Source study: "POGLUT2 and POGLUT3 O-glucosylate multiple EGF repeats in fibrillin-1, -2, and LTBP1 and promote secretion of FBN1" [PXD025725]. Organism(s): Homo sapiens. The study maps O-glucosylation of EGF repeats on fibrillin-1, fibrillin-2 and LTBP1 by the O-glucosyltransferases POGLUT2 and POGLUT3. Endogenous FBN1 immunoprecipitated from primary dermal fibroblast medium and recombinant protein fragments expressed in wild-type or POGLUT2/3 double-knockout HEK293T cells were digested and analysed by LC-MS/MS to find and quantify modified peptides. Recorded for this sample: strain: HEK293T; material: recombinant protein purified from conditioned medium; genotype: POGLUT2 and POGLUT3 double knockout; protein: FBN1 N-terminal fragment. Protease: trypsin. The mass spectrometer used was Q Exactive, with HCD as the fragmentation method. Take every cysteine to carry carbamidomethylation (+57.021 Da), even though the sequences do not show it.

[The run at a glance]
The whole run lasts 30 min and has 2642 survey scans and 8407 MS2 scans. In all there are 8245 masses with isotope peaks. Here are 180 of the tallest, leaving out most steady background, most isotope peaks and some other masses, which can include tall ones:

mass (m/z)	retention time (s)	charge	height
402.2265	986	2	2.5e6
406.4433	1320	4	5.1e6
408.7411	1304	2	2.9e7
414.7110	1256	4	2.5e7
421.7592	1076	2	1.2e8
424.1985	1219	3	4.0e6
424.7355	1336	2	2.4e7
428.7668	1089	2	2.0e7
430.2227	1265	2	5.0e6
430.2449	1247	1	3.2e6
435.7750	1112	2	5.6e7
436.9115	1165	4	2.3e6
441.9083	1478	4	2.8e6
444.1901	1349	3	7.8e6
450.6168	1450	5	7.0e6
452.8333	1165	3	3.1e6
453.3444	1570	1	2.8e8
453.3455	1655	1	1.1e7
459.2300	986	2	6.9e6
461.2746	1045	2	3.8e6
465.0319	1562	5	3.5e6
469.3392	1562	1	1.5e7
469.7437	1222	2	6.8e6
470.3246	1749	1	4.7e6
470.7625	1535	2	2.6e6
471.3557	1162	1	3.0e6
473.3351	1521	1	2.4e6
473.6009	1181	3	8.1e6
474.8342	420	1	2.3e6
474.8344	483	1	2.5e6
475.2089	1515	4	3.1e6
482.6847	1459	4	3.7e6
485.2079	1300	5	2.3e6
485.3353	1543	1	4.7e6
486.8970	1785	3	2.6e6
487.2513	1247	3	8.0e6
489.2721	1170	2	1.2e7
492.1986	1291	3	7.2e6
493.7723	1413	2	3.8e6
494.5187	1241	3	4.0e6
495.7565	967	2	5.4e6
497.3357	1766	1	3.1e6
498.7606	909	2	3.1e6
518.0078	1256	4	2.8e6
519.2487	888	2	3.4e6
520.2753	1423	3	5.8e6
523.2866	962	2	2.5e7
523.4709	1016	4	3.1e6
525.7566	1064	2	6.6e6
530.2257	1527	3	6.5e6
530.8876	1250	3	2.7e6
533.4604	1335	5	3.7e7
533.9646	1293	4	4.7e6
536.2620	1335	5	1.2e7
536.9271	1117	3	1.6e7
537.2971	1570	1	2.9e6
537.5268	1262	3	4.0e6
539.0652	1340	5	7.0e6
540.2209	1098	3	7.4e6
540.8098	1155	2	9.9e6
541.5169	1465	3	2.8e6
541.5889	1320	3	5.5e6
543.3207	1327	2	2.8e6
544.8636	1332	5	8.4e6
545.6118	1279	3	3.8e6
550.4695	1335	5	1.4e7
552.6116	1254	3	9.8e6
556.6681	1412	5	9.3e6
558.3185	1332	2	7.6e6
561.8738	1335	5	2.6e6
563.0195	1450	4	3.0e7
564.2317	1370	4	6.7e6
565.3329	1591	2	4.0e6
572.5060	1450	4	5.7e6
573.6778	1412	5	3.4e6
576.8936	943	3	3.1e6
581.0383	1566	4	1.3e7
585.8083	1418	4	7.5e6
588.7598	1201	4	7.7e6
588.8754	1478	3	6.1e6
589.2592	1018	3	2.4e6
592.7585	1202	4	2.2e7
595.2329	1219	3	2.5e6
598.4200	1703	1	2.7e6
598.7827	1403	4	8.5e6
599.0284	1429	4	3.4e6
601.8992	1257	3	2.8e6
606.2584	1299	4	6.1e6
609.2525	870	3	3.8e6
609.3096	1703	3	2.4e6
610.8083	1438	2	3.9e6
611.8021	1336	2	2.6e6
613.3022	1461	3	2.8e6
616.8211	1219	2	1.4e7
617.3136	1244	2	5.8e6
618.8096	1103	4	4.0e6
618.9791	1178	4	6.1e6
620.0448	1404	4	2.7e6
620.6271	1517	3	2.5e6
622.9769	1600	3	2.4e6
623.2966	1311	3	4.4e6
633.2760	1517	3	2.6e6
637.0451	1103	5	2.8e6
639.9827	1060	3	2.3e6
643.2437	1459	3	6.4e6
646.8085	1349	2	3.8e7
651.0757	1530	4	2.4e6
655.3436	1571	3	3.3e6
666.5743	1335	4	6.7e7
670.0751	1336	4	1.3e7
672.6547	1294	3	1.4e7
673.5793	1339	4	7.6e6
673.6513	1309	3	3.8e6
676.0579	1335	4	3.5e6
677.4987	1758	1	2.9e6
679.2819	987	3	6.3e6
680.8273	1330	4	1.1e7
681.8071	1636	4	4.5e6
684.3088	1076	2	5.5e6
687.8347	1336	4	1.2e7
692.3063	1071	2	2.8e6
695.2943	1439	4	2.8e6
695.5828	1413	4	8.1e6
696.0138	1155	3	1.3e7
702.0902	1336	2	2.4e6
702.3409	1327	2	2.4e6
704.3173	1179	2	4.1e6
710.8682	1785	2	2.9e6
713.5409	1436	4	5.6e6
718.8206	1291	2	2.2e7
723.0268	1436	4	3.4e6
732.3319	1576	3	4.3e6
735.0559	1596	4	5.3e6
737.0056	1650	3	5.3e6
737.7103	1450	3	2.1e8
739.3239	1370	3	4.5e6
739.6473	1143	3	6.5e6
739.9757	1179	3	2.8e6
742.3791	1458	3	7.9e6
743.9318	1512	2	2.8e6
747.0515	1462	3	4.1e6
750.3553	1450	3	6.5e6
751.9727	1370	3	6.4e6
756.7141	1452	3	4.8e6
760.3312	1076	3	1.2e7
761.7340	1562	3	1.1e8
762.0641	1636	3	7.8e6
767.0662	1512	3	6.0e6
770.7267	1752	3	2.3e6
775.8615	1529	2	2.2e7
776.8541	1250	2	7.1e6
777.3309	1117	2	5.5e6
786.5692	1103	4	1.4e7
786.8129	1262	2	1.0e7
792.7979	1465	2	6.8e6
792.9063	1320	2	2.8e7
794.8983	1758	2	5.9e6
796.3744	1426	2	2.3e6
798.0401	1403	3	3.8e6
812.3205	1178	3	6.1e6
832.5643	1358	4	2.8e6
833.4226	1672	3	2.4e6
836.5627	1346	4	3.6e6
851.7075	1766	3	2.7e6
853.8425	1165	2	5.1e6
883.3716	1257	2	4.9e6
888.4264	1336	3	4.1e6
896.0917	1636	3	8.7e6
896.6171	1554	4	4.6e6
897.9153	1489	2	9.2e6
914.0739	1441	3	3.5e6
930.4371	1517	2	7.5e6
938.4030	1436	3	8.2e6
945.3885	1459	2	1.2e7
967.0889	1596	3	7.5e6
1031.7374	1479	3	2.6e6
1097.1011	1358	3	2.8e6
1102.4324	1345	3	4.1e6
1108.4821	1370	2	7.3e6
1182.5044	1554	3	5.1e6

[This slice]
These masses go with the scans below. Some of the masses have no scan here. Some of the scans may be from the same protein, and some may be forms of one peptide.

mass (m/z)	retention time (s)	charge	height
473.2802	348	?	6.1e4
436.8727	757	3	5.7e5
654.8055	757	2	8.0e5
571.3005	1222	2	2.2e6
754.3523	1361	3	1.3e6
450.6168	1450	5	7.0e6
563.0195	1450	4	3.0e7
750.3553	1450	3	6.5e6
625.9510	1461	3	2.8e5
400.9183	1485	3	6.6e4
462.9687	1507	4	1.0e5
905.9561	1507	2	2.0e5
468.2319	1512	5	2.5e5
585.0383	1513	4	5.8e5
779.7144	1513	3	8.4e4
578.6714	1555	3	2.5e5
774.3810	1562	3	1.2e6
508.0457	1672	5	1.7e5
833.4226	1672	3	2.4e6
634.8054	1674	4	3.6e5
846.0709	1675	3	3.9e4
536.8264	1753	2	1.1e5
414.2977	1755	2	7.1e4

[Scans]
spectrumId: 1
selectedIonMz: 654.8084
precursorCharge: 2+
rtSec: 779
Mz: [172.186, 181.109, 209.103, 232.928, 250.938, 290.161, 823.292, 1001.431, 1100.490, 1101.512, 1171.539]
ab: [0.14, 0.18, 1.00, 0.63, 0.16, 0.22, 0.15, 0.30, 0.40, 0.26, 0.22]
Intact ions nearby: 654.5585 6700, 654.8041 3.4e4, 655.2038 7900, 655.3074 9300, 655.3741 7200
Top candidate: HALYCRWM[Oxidation]R
How sure: 0.85
Peaks accounted for: 181.109 a2, 209.103 b2, 1171.539 y8

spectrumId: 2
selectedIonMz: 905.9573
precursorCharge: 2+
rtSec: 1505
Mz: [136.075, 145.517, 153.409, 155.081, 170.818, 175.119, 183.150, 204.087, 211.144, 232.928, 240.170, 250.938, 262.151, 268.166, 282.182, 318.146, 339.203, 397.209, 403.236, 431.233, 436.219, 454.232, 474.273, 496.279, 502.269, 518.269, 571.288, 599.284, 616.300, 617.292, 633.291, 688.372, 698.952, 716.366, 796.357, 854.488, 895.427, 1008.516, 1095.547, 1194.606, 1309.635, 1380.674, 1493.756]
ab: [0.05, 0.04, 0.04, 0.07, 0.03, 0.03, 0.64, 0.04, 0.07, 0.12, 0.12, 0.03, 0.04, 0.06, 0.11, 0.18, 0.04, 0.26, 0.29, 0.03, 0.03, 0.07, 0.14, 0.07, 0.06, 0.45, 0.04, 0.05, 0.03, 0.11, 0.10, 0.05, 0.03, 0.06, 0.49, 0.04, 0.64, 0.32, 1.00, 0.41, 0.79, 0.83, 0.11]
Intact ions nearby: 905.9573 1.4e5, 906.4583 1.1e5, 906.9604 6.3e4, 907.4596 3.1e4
Top candidate: YGPIADVSIVYDQQSR
How sure: 0.99
Peaks accounted for: 136.075 imm(Y), 155.081 int GP, 175.119 y1, 183.150 int PI-CO, 211.144 int PI, 262.151 y2, 268.166 int GPI, 282.182 int PIA, 318.146 b3, 339.203 int GPIA, 397.209 int PIAD, 403.236 a4, 431.233 b4, 474.273 a5, 496.279 int PIADV, 502.269 b5, 518.269 y4, 599.284 b6-H2O, 617.292 b6, 633.291 y5, 716.366 b7, 796.357 y6, 895.427 y7, 1008.516 y8, 1095.547 y9, 1194.606 y10, 1309.635 y11, 1380.674 y12, 1493.756 y13

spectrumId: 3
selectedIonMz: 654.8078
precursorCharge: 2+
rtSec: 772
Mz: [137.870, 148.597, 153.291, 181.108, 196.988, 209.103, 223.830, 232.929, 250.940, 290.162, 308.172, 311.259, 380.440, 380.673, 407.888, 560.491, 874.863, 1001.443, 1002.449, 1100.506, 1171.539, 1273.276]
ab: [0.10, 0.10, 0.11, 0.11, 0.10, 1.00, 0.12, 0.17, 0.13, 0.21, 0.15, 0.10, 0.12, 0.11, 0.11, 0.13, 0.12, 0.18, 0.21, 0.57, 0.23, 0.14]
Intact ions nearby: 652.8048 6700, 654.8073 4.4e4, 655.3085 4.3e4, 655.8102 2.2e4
Top candidate: HALYCRWM[Oxidation]R
How sure: 0.90
Peaks accounted for: 181.108 a2, 209.103 b2, 1100.506 y7, 1171.539 y8

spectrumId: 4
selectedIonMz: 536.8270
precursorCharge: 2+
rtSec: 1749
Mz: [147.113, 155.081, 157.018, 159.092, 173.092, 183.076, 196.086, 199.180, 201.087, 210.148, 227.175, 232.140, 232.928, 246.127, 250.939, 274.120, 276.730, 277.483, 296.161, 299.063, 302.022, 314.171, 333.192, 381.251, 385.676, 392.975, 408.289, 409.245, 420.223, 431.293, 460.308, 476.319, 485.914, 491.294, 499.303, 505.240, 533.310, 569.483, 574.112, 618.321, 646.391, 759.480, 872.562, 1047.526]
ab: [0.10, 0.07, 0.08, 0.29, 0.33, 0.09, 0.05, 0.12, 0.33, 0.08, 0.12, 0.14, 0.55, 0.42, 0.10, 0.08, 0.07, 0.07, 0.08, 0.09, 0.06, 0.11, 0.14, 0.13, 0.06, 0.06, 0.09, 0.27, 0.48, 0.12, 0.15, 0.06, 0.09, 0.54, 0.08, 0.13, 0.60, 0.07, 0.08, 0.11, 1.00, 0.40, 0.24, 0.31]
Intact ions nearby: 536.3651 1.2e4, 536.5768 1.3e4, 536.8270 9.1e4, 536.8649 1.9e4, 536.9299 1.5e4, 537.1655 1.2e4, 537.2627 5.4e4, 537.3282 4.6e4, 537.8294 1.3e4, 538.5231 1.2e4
Top candidate: EALLLLSWK
How sure: 0.99
Peaks accounted for: 147.113 y1, 159.092 imm(W), 173.092 a2, 183.076 b2-H2O, 199.180 int LL-CO, 201.087 b2, 227.175 int LL, 274.120 int SW, 296.161 b3-H2O, 314.171 b3, 333.192 y2, 409.245 b4-H2O, 420.223 y3, 533.310 y4, 646.391 y5, 759.480 y6, 872.562 y7

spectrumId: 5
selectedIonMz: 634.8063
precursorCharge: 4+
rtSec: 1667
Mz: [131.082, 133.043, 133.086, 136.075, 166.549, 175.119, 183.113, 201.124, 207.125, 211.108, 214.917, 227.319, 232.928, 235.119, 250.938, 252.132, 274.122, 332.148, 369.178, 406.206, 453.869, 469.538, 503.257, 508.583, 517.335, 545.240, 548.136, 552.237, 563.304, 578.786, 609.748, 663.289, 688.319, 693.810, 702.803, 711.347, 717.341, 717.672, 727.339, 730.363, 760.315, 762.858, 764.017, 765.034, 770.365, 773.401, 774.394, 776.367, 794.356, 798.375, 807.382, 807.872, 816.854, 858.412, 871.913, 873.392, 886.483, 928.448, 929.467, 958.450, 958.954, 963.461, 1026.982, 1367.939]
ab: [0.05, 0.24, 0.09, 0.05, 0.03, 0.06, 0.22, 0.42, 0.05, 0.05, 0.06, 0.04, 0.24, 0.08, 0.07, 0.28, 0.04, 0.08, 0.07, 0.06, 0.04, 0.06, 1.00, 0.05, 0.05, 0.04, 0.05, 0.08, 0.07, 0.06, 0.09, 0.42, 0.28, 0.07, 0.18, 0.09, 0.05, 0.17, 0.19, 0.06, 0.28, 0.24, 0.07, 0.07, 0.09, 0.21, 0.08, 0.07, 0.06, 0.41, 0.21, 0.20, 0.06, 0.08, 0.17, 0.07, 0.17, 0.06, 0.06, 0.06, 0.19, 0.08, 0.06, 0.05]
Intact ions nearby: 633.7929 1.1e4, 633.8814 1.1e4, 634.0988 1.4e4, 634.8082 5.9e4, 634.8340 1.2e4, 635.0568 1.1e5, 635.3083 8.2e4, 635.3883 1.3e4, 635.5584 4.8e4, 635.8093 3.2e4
Top candidate: EVGTPHGIILDSVDAAFICPGSSR plus a potassium ion in place of a proton (+37.956 Da), site not determined
How sure: 0.90
Peaks accounted for: 133.043 imm(C(cam)), 175.119 y1, 201.124 a2, 207.125 int PH-CO, 211.108 b2-H2O, 235.119 int PH, 252.132 y5^2+, 274.122 int IC, 332.148 y6^2+, 369.178 b4-H2O, 406.206 y4, 503.257 y5, 609.748 y11^2+, 663.289 y6, 702.803 y13^2+, 717.341 y20^3+, 727.339 b14-H2O^2+, 760.315 y14^2+, 762.858 b15-H2O^2+, 773.401 b8-H2O, 776.367 y7, 798.375 b16-H2O^2+, 807.382 b16^2+, 816.854 y15^2+, 871.913 b17-H2O^2+, 873.392 y16^2+, 886.483 b9-H2O, 928.448 b18-H2O^2+, 958.450 y18^2+, 1026.982 y19^2+

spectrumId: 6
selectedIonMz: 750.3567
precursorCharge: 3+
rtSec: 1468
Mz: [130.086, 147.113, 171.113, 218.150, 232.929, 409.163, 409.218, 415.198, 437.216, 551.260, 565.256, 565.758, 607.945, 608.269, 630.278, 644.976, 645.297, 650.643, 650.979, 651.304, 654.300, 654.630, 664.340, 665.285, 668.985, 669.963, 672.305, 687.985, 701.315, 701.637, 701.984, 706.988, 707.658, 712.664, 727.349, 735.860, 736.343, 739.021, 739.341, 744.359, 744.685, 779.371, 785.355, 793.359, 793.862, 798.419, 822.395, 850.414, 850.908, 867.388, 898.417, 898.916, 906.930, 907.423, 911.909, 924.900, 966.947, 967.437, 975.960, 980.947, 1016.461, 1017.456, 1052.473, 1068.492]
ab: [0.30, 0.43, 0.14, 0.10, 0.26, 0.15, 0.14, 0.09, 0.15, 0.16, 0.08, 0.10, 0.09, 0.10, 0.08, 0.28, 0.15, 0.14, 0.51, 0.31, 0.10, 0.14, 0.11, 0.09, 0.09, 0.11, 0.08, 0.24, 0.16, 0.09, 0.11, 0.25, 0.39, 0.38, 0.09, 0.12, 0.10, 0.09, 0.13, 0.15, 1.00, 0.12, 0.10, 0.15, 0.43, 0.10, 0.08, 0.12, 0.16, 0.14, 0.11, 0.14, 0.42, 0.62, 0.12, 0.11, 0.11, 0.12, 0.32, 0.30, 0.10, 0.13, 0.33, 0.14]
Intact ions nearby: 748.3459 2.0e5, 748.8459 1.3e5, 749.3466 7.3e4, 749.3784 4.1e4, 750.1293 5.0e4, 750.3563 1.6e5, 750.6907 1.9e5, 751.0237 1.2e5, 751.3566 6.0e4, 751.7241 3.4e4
Top candidate: LGEHNIDVLEGNEQFINAAK plus a calcium ion in place of two protons (+37.947 Da), site not determined
How sure: 0.90
Peaks accounted for: 130.086 y1-NH3, 147.113 y1, 171.113 b2, 218.150 y2, 409.218 a4, 437.216 b4, 551.260 b5, 608.269 b11^2+, 650.643 y17^3+, 664.340 b6, 665.285 b12^2+, 712.664 y19^3+, 727.349 y13-NH3^2+, 735.860 y13^2+, 744.359 parent-H2O^3+, 744.685 parent-NH3^3+, 779.371 b7, 793.359 y14^2+, 867.388 b15^2+, 898.417 y16-NH3^2+, 898.916 y16-NH3^2+ 13C, 906.930 y16^2+, 966.947 y17-NH3^2+, 980.947 b17^2+, 1016.461 b18^2+, 1068.492 y19^2+

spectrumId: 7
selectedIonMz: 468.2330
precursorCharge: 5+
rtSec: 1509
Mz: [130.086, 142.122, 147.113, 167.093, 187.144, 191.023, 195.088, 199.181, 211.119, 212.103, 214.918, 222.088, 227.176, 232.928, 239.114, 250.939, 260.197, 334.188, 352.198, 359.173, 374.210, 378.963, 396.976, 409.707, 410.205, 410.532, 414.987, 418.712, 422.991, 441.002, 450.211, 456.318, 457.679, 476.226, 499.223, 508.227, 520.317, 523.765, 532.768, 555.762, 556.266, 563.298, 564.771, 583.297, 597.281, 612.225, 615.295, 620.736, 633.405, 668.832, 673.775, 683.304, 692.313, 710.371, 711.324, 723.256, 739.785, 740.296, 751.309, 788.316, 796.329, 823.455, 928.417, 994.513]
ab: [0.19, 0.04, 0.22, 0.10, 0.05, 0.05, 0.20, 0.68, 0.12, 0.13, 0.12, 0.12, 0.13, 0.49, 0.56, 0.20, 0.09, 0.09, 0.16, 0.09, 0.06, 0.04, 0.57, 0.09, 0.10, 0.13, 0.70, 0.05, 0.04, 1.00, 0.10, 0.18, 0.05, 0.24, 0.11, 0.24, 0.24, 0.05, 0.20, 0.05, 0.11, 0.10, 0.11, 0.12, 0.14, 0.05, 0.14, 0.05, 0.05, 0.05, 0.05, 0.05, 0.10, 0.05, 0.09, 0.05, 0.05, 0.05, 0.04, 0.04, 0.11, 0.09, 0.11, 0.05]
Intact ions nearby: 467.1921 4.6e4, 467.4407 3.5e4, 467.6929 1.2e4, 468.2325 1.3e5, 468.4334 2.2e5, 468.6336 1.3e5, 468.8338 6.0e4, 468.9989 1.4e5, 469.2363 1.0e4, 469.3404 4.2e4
Top candidate: IITHPNFNGNTLDNDIM[Oxidation]LIK and a potassium ion in place of a proton (+37.956 Da), position not fixed by the fragments
How sure: 0.90
Peaks accounted for: 130.086 y1-NH3, 147.113 y1, 187.144 y3^2+, 199.181 a2, 227.176 b2, 260.197 y2, 334.188 int ITH-H2O, 352.198 int ITH, 359.173 int PNF, 374.210 int IM[Oxidation]L, 450.211 int THPN, 456.318 y4-CH4SO, 499.223 y8-H2O^2+, 508.227 y8^2+, 520.317 y4, 555.762 y9-H2O^2+, 564.771 y9^2+, 583.297 y10-CH4SO^2+, 615.295 y10^2+, 633.405 y5, 692.313 y12-NH3^2+, 823.455 b7, 928.417 y16-NH3^2+, 994.513 b9

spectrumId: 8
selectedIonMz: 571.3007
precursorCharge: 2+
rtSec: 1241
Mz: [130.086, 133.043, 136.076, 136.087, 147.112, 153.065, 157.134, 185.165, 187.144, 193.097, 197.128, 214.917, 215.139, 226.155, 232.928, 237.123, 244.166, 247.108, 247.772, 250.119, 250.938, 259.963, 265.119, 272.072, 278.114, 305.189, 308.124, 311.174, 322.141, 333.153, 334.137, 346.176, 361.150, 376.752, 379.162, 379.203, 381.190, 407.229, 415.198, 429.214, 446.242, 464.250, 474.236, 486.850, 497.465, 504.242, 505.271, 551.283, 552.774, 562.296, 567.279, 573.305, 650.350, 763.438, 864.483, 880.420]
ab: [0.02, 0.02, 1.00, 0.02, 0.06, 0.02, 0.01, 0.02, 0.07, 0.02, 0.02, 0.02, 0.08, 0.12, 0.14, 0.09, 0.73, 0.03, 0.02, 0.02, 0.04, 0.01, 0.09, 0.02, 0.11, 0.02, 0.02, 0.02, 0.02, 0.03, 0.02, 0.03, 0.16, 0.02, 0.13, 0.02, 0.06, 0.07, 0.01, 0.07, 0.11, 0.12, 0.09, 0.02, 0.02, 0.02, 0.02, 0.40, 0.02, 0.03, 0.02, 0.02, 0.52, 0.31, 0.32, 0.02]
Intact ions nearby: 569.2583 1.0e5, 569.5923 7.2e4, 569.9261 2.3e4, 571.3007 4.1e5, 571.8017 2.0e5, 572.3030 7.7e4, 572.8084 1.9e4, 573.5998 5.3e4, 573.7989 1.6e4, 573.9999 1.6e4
Top candidate: GGYTLVSGYPK
How sure: 0.99
Peaks accounted for: 130.086 y1-NH3, 136.076 imm(Y), 147.112 y1, 187.144 int TL-CO, 197.128 int TL-H2O, 215.139 int TL, 226.155 y2-H2O, 237.123 int YT-CO, 244.166 y2, 247.108 int YT-H2O, 250.119 a3, 265.119 int YT, 278.114 b3, 308.124 int SGY, 322.141 int GYT, 361.150 b4-H2O, 379.162 b4, 407.229 y3, 446.242 y4-H2O, 464.250 y4, 474.236 b5-H2O, 505.271 y9-H2O^2+, 551.283 y5, 562.296 parent-H2O^2+, 573.305 b6-H2O, 650.350 y6, 763.438 y7, 864.483 y8, 880.420 b9-H2O

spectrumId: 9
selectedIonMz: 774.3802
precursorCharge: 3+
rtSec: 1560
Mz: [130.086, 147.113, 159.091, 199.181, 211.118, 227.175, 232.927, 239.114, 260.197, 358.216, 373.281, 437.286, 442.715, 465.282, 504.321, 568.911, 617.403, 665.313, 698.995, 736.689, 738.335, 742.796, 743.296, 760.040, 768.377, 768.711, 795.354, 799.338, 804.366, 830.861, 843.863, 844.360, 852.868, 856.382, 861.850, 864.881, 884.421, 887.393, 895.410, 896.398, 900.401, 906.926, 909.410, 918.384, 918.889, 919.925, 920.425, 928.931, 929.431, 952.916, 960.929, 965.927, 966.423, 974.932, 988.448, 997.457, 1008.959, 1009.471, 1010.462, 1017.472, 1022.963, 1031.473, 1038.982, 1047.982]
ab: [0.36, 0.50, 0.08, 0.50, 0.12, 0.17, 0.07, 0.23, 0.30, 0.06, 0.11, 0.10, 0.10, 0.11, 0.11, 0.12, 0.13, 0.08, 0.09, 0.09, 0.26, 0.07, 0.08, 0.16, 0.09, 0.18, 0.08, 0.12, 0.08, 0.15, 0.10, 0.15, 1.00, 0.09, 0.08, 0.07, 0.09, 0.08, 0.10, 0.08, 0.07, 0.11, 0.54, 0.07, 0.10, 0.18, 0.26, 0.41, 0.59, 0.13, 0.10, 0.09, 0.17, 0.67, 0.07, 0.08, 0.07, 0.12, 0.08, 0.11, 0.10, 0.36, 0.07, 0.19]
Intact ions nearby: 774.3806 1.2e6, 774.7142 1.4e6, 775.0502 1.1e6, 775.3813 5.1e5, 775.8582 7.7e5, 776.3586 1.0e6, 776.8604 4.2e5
Top candidate: IITHPNFNGNTLDNDIMLIK, carrying a calcium ion in place of two protons (+37.947 Da) at an undetermined site
How sure: 0.40
Peaks accounted for: 130.086 y1-NH3, 147.113 y1, 199.181 a2, 211.118 int TH-CO, 227.175 b2, 239.114 int TH, 260.197 y2, 358.216 int IML, 373.281 y3, 437.286 a4, 442.715 y7^2+, 465.282 b4, 504.321 y4, 617.403 y5, 665.313 y17^3+, 698.995 y18^3+, 736.689 y19^3+, 768.377 parent-H2O^3+, 768.711 parent-NH3^3+, 843.863 b15-H2O^2+, 844.360 b15-NH3^2+, 852.868 b15^2+, 884.421 y7, 900.401 b16-H2O^2+, 909.410 b16^2+, 919.925 y16-H2O^2+, 920.425 y16-NH3^2+, 928.931 y16^2+, 929.431 y16^2+ 13C, 965.927 b17-H2O^2+, 966.423 b17-NH3^2+, 974.932 b17^2+, 988.448 y17-H2O^2+, 997.457 y17^2+, 1022.963 b18-NH3^2+, 1031.473 b18^2+, 1038.982 y18-H2O^2+, 1047.982 y18^2+

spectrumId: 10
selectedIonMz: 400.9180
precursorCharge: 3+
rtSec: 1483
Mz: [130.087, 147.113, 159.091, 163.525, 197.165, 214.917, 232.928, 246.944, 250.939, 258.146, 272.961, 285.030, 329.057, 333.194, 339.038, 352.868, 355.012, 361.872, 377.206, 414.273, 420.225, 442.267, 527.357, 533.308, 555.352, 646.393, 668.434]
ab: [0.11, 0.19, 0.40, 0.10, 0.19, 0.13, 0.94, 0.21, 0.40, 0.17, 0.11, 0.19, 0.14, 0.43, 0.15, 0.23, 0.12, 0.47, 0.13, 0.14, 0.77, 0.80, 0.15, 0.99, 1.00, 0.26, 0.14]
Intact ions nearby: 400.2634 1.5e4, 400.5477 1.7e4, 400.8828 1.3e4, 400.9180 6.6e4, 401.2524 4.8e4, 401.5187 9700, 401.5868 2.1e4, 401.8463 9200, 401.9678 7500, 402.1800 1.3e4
Compared with scan 4, this peptide measures about 128.09 Da heavier. Recurring here: that scan's y1, y2, y3, y4 and y5. Moved by the same mass: that scan's b3 to 442.267 (b4 here).
Top candidate: KEALLLLSWK
How sure: 0.99
Peaks accounted for: 130.087 y1-NH3, 147.113 y1, 159.091 imm(W), 258.146 b2, 333.194 y2, 414.273 a4, 420.225 y3, 442.267 b4, 527.357 a5, 533.308 y4, 555.352 b5, 646.393 y5, 668.434 b6

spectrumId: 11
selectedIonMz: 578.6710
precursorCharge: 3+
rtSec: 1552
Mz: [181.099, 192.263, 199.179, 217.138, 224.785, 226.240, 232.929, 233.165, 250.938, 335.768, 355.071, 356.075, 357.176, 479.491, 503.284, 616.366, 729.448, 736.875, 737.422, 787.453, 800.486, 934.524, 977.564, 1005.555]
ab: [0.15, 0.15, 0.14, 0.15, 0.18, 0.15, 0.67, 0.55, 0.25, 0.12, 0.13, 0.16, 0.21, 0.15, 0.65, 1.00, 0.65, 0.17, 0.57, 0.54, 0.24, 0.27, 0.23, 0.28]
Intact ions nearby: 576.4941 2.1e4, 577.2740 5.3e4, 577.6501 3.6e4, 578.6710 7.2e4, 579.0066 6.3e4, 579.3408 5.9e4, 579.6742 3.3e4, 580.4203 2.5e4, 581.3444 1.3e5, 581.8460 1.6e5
Top candidate: FLARPTTFAIIENLK
How sure: 0.90
Peaks accounted for: 233.165 a2, 357.176 int IEN, 503.284 y4, 616.366 y5, 729.448 y6, 737.422 y13^2+, 787.453 b7, 800.486 y7, 934.524 b8, 977.564 a9, 1005.555 b9

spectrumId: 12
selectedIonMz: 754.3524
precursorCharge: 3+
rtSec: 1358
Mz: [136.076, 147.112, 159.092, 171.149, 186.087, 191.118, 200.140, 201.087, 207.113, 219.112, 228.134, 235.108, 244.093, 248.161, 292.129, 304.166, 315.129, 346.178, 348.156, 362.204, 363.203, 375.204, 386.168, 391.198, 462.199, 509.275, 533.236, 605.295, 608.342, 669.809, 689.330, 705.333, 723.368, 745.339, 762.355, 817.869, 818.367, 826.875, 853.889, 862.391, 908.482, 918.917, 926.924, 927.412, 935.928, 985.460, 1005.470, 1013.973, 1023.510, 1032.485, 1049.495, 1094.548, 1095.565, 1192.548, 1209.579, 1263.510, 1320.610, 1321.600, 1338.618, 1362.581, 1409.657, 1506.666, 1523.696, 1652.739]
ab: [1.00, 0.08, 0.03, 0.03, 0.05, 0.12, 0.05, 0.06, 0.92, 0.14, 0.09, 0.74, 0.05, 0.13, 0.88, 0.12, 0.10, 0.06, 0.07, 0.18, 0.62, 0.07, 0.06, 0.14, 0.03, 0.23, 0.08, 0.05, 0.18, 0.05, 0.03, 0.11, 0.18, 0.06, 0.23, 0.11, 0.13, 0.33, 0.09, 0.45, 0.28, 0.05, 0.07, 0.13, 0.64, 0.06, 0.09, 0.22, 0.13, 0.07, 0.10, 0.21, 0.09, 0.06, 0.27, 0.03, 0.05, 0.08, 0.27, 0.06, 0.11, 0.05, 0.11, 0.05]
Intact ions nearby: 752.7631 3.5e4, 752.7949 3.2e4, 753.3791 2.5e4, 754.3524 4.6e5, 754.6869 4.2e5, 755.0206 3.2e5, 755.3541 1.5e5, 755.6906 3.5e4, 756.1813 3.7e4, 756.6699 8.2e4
Top candidate: YAGVFAENAEDADGKDVFNTK
How sure: 0.99
Peaks accounted for: 136.076 imm(Y), 147.112 y1, 186.087 int NA, 191.118 int FA-CO, 201.087 int AE, 207.113 a2, 219.112 int FA, 228.134 int AGV, 235.108 b2, 244.093 int EN, 248.161 y2, 292.129 b3, 304.166 int GVF, 315.129 int AEN, 348.156 int FAE, 362.204 y3, 363.203 a4, 375.204 int AGVF, 386.168 int AENA, 391.198 b4, 462.199 int FAEN, 509.275 y4, 605.295 y11^2+, 608.342 y5, 669.809 y12^2+, 705.333 y13^2+, 723.368 y6, 762.355 y14^2+, 817.869 y15-H2O^2+, 818.367 y15-NH3^2+, 826.875 y15^2+, 853.889 y16-NH3^2+, 862.391 y16^2+, 908.482 y8, 926.924 y17-H2O^2+, 927.412 y17-NH3^2+, 935.928 y17^2+, 985.460 y18^2+, 1005.470 y19-NH3^2+, 1013.973 y19^2+, 1023.510 y9, 1049.495 y20^2+, 1094.548 y10, 1192.548 y11-NH3, 1209.579 y11, 1320.610 y12-H2O, 1321.600 y12-NH3, 1338.618 y12, 1409.657 y13, 1506.666 y14-NH3, 1523.696 y14, 1652.739 y15

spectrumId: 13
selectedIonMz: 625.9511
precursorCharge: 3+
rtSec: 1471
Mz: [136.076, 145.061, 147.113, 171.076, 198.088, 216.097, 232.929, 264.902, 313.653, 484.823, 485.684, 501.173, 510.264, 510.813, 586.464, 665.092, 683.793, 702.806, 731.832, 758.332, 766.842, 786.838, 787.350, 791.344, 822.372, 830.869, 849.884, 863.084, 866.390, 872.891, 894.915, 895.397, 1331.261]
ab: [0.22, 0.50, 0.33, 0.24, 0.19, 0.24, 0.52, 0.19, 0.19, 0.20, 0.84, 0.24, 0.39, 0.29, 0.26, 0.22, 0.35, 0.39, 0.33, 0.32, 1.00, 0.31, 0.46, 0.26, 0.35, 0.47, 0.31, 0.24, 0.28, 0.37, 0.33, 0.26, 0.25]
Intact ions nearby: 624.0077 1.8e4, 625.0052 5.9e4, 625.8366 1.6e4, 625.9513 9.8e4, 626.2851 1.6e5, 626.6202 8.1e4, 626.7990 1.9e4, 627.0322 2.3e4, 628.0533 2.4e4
Top candidate: SGAQATWTELPWPHEK and a calcium ion in place of two protons (+37.947 Da), position not fixed by the fragments
How sure: 0.40
Peaks accounted for: 145.061 b2, 147.113 y1, 198.088 b3-H2O, 216.097 b3, 510.264 y4, 758.332 y12-NH3^2+, 766.842 y12^2+, 822.372 y13-NH3^2+, 830.869 y13^2+, 866.390 y14^2+, 894.915 y15^2+

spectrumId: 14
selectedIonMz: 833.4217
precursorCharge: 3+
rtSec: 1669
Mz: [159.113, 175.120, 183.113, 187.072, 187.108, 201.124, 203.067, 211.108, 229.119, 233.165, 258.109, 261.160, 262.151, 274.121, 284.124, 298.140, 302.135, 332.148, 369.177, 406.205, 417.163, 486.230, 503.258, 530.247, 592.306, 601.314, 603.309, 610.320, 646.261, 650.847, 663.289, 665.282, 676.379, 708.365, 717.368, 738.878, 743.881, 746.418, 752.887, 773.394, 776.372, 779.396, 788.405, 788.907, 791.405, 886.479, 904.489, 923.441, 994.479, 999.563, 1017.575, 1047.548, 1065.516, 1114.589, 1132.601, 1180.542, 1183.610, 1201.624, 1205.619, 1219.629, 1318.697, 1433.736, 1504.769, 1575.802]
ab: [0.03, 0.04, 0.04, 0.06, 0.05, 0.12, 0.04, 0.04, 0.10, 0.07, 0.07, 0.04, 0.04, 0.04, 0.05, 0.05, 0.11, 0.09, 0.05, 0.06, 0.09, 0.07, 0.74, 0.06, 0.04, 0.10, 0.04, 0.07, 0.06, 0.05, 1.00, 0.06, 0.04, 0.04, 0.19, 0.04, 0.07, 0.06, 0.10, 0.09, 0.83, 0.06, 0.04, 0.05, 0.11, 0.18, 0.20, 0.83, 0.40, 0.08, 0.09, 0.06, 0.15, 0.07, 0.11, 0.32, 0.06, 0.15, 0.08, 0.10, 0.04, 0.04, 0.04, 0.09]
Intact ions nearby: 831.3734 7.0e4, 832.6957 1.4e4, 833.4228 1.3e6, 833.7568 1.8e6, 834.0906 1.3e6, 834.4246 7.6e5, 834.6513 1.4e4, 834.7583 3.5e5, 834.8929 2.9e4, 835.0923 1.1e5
Against scan 5, this peptide measures about 37.95 Da lighter. Shared peaks include scan 5's y1, y4, y5, y6, y6^2+ and y7. Shifted by that mass, divided by the ion's charge: that scan's b16^2+ to 788.405.
Top candidate: EVGTPHGIILDSVDAAFICPGSSR
How sure: 0.99
Peaks accounted for: 159.113 int SV-CO, 175.120 y1, 187.072 int DA, 187.108 int SV, 201.124 a2, 203.067 int DS, 211.108 b2-H2O, 229.119 b2, 233.165 int FI-CO, 258.109 int DAA, 261.160 int FI, 262.151 y2, 274.121 int IC, 284.124 int DSV-H2O, 302.135 int DSV, 332.148 y6^2+, 369.177 b4-H2O, 406.205 y4, 417.163 int DSVD, 486.230 y5-NH3, 503.258 y5, 601.314 b12-H2O^2+, 610.320 b12^2+, 646.261 y6-NH3, 650.847 b13-H2O^2+, 663.289 y6, 708.365 b14-H2O^2+, 717.368 b14^2+, 743.881 b15-H2O^2+, 752.887 b15^2+, 773.394 b8-H2O, 776.372 y7, 779.396 b16-H2O^2+, 788.405 b16^2+, 788.907 b16^2+ 13C, 791.405 b8, 886.479 b9-H2O, 904.489 b9, 923.441 y8, 994.479 y9, 999.563 b10-H2O, 1017.575 b10, 1065.516 y10, 1114.589 b11-H2O, 1132.601 b11, 1180.542 y11, 1201.624 b12-H2O, 1219.629 b12, 1318.697 b13, 1433.736 b14, 1504.769 b15, 1575.802 b16

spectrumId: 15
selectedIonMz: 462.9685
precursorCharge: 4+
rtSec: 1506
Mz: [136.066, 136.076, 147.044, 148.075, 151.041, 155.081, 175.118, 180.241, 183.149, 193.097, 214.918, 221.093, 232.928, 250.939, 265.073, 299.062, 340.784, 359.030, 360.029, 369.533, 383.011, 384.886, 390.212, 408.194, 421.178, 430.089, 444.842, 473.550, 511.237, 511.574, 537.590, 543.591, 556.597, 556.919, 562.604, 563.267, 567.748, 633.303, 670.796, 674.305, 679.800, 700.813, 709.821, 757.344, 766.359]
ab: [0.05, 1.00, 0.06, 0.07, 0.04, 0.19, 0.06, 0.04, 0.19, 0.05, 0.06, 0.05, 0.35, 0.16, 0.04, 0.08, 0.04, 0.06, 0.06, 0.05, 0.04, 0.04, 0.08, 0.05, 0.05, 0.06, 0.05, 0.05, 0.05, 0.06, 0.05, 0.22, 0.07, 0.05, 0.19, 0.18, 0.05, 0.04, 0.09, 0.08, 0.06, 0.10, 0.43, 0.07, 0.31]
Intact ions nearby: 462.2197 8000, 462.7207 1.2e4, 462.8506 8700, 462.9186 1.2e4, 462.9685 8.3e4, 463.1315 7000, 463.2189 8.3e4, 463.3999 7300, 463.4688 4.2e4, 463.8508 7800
Top candidate: YGPIADVSIVYDQQSR plus a calcium ion in place of two protons (+37.947 Da), site not determined
How sure: 0.40
Peaks accounted for: 136.076 imm(Y), 155.081 int GP, 175.118 y1, 193.097 a2, 221.093 b2, 390.212 y3, 633.303 y5, 674.305 y11^2+, 700.813 y12-H2O^2+, 709.821 y12^2+, 757.344 y13-H2O^2+, 766.359 y13^2+

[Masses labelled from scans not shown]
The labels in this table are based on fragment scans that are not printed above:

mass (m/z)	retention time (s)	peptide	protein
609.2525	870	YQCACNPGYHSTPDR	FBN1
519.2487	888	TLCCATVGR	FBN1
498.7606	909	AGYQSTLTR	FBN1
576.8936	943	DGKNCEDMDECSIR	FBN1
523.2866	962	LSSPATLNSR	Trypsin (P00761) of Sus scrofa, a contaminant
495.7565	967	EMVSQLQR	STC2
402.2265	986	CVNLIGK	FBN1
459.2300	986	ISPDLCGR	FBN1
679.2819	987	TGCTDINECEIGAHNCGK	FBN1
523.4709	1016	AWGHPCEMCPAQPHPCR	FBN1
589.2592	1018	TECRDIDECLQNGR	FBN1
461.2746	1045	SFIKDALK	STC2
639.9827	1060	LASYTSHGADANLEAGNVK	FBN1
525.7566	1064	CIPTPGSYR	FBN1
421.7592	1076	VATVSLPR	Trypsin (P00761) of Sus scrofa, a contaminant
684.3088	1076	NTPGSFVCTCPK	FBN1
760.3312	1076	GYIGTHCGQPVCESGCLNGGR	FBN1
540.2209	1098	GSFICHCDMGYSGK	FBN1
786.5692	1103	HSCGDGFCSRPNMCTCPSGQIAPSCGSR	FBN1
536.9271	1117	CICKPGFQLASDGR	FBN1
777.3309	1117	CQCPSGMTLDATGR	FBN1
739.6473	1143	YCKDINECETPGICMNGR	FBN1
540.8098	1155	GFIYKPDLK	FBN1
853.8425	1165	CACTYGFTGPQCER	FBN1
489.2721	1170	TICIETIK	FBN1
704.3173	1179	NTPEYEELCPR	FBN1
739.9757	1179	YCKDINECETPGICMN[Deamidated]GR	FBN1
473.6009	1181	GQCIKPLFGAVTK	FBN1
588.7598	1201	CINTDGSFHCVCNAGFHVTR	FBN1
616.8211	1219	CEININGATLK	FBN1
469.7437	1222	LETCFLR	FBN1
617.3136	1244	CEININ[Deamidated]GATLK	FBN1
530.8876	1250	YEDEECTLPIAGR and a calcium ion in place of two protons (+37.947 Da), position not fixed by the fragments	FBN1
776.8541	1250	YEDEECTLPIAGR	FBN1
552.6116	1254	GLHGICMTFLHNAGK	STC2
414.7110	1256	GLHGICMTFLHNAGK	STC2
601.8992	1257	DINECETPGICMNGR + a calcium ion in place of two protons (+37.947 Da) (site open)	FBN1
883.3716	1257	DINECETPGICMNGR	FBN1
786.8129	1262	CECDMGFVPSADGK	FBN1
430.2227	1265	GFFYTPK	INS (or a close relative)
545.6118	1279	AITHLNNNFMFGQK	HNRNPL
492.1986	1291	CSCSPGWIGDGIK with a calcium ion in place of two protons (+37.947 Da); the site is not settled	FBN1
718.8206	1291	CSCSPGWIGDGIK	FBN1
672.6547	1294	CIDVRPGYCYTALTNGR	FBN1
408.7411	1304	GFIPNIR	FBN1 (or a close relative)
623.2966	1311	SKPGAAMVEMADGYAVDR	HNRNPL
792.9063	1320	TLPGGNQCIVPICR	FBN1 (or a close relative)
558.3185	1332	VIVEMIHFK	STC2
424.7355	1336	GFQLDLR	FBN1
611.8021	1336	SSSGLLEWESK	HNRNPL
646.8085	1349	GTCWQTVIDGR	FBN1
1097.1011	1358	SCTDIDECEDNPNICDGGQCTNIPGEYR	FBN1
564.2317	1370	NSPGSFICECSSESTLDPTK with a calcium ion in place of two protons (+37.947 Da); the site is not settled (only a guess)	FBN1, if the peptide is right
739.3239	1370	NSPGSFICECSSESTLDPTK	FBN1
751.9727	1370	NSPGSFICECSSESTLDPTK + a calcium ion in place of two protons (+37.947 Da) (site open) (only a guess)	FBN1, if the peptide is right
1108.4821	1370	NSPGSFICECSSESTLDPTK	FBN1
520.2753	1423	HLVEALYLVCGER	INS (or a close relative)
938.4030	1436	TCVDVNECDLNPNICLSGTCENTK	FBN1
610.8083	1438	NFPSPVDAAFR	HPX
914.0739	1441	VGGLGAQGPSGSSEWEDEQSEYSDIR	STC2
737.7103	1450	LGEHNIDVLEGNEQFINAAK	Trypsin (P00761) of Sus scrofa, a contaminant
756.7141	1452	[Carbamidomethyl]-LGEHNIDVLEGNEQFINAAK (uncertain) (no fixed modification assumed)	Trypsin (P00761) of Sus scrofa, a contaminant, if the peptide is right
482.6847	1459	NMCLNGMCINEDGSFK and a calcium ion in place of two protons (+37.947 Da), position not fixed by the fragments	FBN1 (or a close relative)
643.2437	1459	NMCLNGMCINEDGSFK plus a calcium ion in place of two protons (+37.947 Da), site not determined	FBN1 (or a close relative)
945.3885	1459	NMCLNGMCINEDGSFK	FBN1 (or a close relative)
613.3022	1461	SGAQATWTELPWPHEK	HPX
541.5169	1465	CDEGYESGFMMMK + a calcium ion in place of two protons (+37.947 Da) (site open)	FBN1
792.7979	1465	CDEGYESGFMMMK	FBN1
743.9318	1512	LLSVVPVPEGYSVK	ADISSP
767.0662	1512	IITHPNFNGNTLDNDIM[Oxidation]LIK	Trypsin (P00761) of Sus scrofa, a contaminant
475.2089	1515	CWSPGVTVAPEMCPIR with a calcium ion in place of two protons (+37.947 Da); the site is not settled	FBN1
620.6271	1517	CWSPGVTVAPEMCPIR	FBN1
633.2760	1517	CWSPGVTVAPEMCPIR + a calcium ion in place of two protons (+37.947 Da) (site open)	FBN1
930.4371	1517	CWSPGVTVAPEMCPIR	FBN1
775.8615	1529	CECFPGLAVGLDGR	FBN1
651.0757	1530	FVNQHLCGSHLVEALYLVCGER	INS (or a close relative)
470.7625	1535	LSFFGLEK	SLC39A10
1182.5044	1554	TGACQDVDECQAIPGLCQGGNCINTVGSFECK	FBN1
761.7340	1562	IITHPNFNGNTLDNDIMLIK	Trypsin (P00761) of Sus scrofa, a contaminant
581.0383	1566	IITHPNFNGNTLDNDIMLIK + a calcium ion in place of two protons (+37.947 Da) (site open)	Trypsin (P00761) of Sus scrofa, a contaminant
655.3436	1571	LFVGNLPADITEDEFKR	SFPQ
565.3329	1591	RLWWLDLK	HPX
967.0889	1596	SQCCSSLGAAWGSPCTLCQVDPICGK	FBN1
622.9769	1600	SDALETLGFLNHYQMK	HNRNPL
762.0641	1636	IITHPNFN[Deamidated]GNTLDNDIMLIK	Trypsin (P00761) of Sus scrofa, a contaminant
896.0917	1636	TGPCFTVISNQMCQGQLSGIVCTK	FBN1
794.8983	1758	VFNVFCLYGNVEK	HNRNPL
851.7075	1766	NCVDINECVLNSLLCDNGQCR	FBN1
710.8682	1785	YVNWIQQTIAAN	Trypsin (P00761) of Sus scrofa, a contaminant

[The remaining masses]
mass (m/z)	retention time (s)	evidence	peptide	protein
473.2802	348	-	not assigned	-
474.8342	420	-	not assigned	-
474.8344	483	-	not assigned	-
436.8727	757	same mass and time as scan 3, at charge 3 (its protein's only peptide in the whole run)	HALYCRWM[Oxidation]R	ADARB1 (rests on one peptide)
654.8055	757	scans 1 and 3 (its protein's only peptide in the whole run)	HALYCRWM[Oxidation]R	ADARB1 (rests on one peptide)
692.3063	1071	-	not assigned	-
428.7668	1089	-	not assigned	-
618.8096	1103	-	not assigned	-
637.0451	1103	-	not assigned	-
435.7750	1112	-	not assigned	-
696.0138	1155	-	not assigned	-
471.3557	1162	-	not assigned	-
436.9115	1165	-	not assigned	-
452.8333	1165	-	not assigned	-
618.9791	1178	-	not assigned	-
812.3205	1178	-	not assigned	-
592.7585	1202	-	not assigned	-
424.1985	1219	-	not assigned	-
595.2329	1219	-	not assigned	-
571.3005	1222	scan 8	GGYTLVSGYPK	HPX
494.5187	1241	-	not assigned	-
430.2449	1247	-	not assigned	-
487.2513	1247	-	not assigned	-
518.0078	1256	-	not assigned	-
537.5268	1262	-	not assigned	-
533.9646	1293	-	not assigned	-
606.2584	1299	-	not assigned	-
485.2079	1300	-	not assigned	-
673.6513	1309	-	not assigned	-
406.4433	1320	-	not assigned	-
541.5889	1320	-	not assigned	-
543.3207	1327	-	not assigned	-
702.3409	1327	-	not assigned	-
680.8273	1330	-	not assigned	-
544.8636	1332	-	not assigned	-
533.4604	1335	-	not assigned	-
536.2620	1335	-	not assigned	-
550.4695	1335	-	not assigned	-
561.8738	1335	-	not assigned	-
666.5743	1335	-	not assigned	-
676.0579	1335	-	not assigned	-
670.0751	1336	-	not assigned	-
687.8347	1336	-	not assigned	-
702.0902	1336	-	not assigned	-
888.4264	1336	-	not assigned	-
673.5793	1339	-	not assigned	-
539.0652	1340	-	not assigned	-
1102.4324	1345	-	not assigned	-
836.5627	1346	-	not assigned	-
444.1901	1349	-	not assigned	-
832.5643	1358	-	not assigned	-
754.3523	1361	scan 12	YAGVFAENAEDADGKDVFNTK	C1GALT1C1
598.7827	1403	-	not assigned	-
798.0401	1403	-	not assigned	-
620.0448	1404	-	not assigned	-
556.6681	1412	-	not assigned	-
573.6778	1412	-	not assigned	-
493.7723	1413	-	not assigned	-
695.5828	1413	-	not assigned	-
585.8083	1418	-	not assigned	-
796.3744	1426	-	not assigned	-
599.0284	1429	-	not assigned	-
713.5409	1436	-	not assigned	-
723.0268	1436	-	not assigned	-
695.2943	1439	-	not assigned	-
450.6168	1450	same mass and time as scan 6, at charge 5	LGEHNIDVLEGNEQFINAAK with a calcium ion in place of two protons (+37.947 Da) (unlocalised)	Trypsin (P00761) of Sus scrofa, a contaminant
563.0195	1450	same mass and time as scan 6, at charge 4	LGEHNIDVLEGNEQFINAAK with a calcium ion in place of two protons (+37.947 Da) (unlocalised)	Trypsin (P00761) of Sus scrofa, a contaminant
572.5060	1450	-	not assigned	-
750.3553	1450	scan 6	LGEHNIDVLEGNEQFINAAK and a calcium ion in place of two protons (+37.947 Da), position not fixed by the fragments	Trypsin (P00761) of Sus scrofa, a contaminant
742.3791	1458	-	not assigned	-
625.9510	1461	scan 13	SGAQATWTELPWPHEK with a calcium ion in place of two protons (+37.947 Da); the site is not settled (only a guess)	HPX, if the peptide is right
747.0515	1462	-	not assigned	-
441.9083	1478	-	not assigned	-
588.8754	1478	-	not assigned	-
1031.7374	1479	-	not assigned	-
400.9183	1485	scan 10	KEALLLLSWK	DPP9
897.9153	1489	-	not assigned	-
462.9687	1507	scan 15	YGPIADVSIVYDQQSR + a calcium ion in place of two protons (+37.947 Da) (site open) (only a guess)	TRA2B, if the peptide is right
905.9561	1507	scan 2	YGPIADVSIVYDQQSR	TRA2B
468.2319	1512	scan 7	IITHPNFNGNTLDNDIM[Oxidation]LIK plus a potassium ion in place of a proton (+37.956 Da), site not determined	Trypsin (P00761) of Sus scrofa, a contaminant
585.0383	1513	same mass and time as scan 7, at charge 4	IITHPNFNGNTLDNDIM[Oxidation]LIK, carrying a potassium ion in place of a proton (+37.956 Da) at an undetermined site	Trypsin (P00761) of Sus scrofa, a contaminant
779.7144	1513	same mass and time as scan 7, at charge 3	IITHPNFNGNTLDNDIM[Oxidation]LIK, carrying a potassium ion in place of a proton (+37.956 Da) at an undetermined site	Trypsin (P00761) of Sus scrofa, a contaminant
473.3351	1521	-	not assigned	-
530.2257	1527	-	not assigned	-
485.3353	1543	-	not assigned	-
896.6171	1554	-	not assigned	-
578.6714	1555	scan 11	FLARPTTFAIIENLK	C1GALT1C1
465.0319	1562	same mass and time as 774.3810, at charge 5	IITHPNFNGNTLDNDIMLIK with a calcium ion in place of two protons (+37.947 Da) (unlocalised) (only a guess)	Trypsin (P00761) of Sus scrofa, a contaminant, if the peptide is right
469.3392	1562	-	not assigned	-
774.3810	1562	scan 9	IITHPNFNGNTLDNDIMLIK + a calcium ion in place of two protons (+37.947 Da) (site open) (only a guess)	Trypsin (P00761) of Sus scrofa, a contaminant, if the peptide is right
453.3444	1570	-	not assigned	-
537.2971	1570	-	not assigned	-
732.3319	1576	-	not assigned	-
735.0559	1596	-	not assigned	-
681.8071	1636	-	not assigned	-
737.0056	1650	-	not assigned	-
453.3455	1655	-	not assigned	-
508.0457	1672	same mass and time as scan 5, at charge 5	EVGTPHGIILDSVDAAFICPGSSR with a potassium ion in place of a proton (+37.956 Da); the site is not settled	HPX
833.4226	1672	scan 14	EVGTPHGIILDSVDAAFICPGSSR	HPX
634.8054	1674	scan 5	EVGTPHGIILDSVDAAFICPGSSR, carrying a potassium ion in place of a proton (+37.956 Da) at an undetermined site	HPX
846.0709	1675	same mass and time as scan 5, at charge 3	EVGTPHGIILDSVDAAFICPGSSR and a potassium ion in place of a proton (+37.956 Da), position not fixed by the fragments	HPX
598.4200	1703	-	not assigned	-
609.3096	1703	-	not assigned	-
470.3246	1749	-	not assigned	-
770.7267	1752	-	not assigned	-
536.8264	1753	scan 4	EALLLLSWK	DPP9
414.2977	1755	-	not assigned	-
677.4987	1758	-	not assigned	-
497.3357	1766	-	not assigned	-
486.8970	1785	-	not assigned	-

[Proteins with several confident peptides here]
- Scans 4 and 10: 2 peptides of Dipeptidyl peptidase 9 (DPP9, Q86TI2). These scans cover residues 97-106 of its 863 residues.
- Scans 5, 8 and 14: 2 peptides of Hemopexin (HPX, P02790). These scans cover residues 333-343 and 348-371 of its 462 residues. Scan 13 may belong here too.
- Scans 6 and 7: 2 peptides of Trypsin (P00761, Sus scrofa), a common contaminant. These scans cover residues 58-97 of its 231 residues. Scan 9 may belong here too.
- Scans 11 and 12: 2 peptides of C1GALT1-specific chaperone 1 (C1GALT1C1, Q96EU7). These scans cover residues 141-155 and 229-249 of its 318 residues.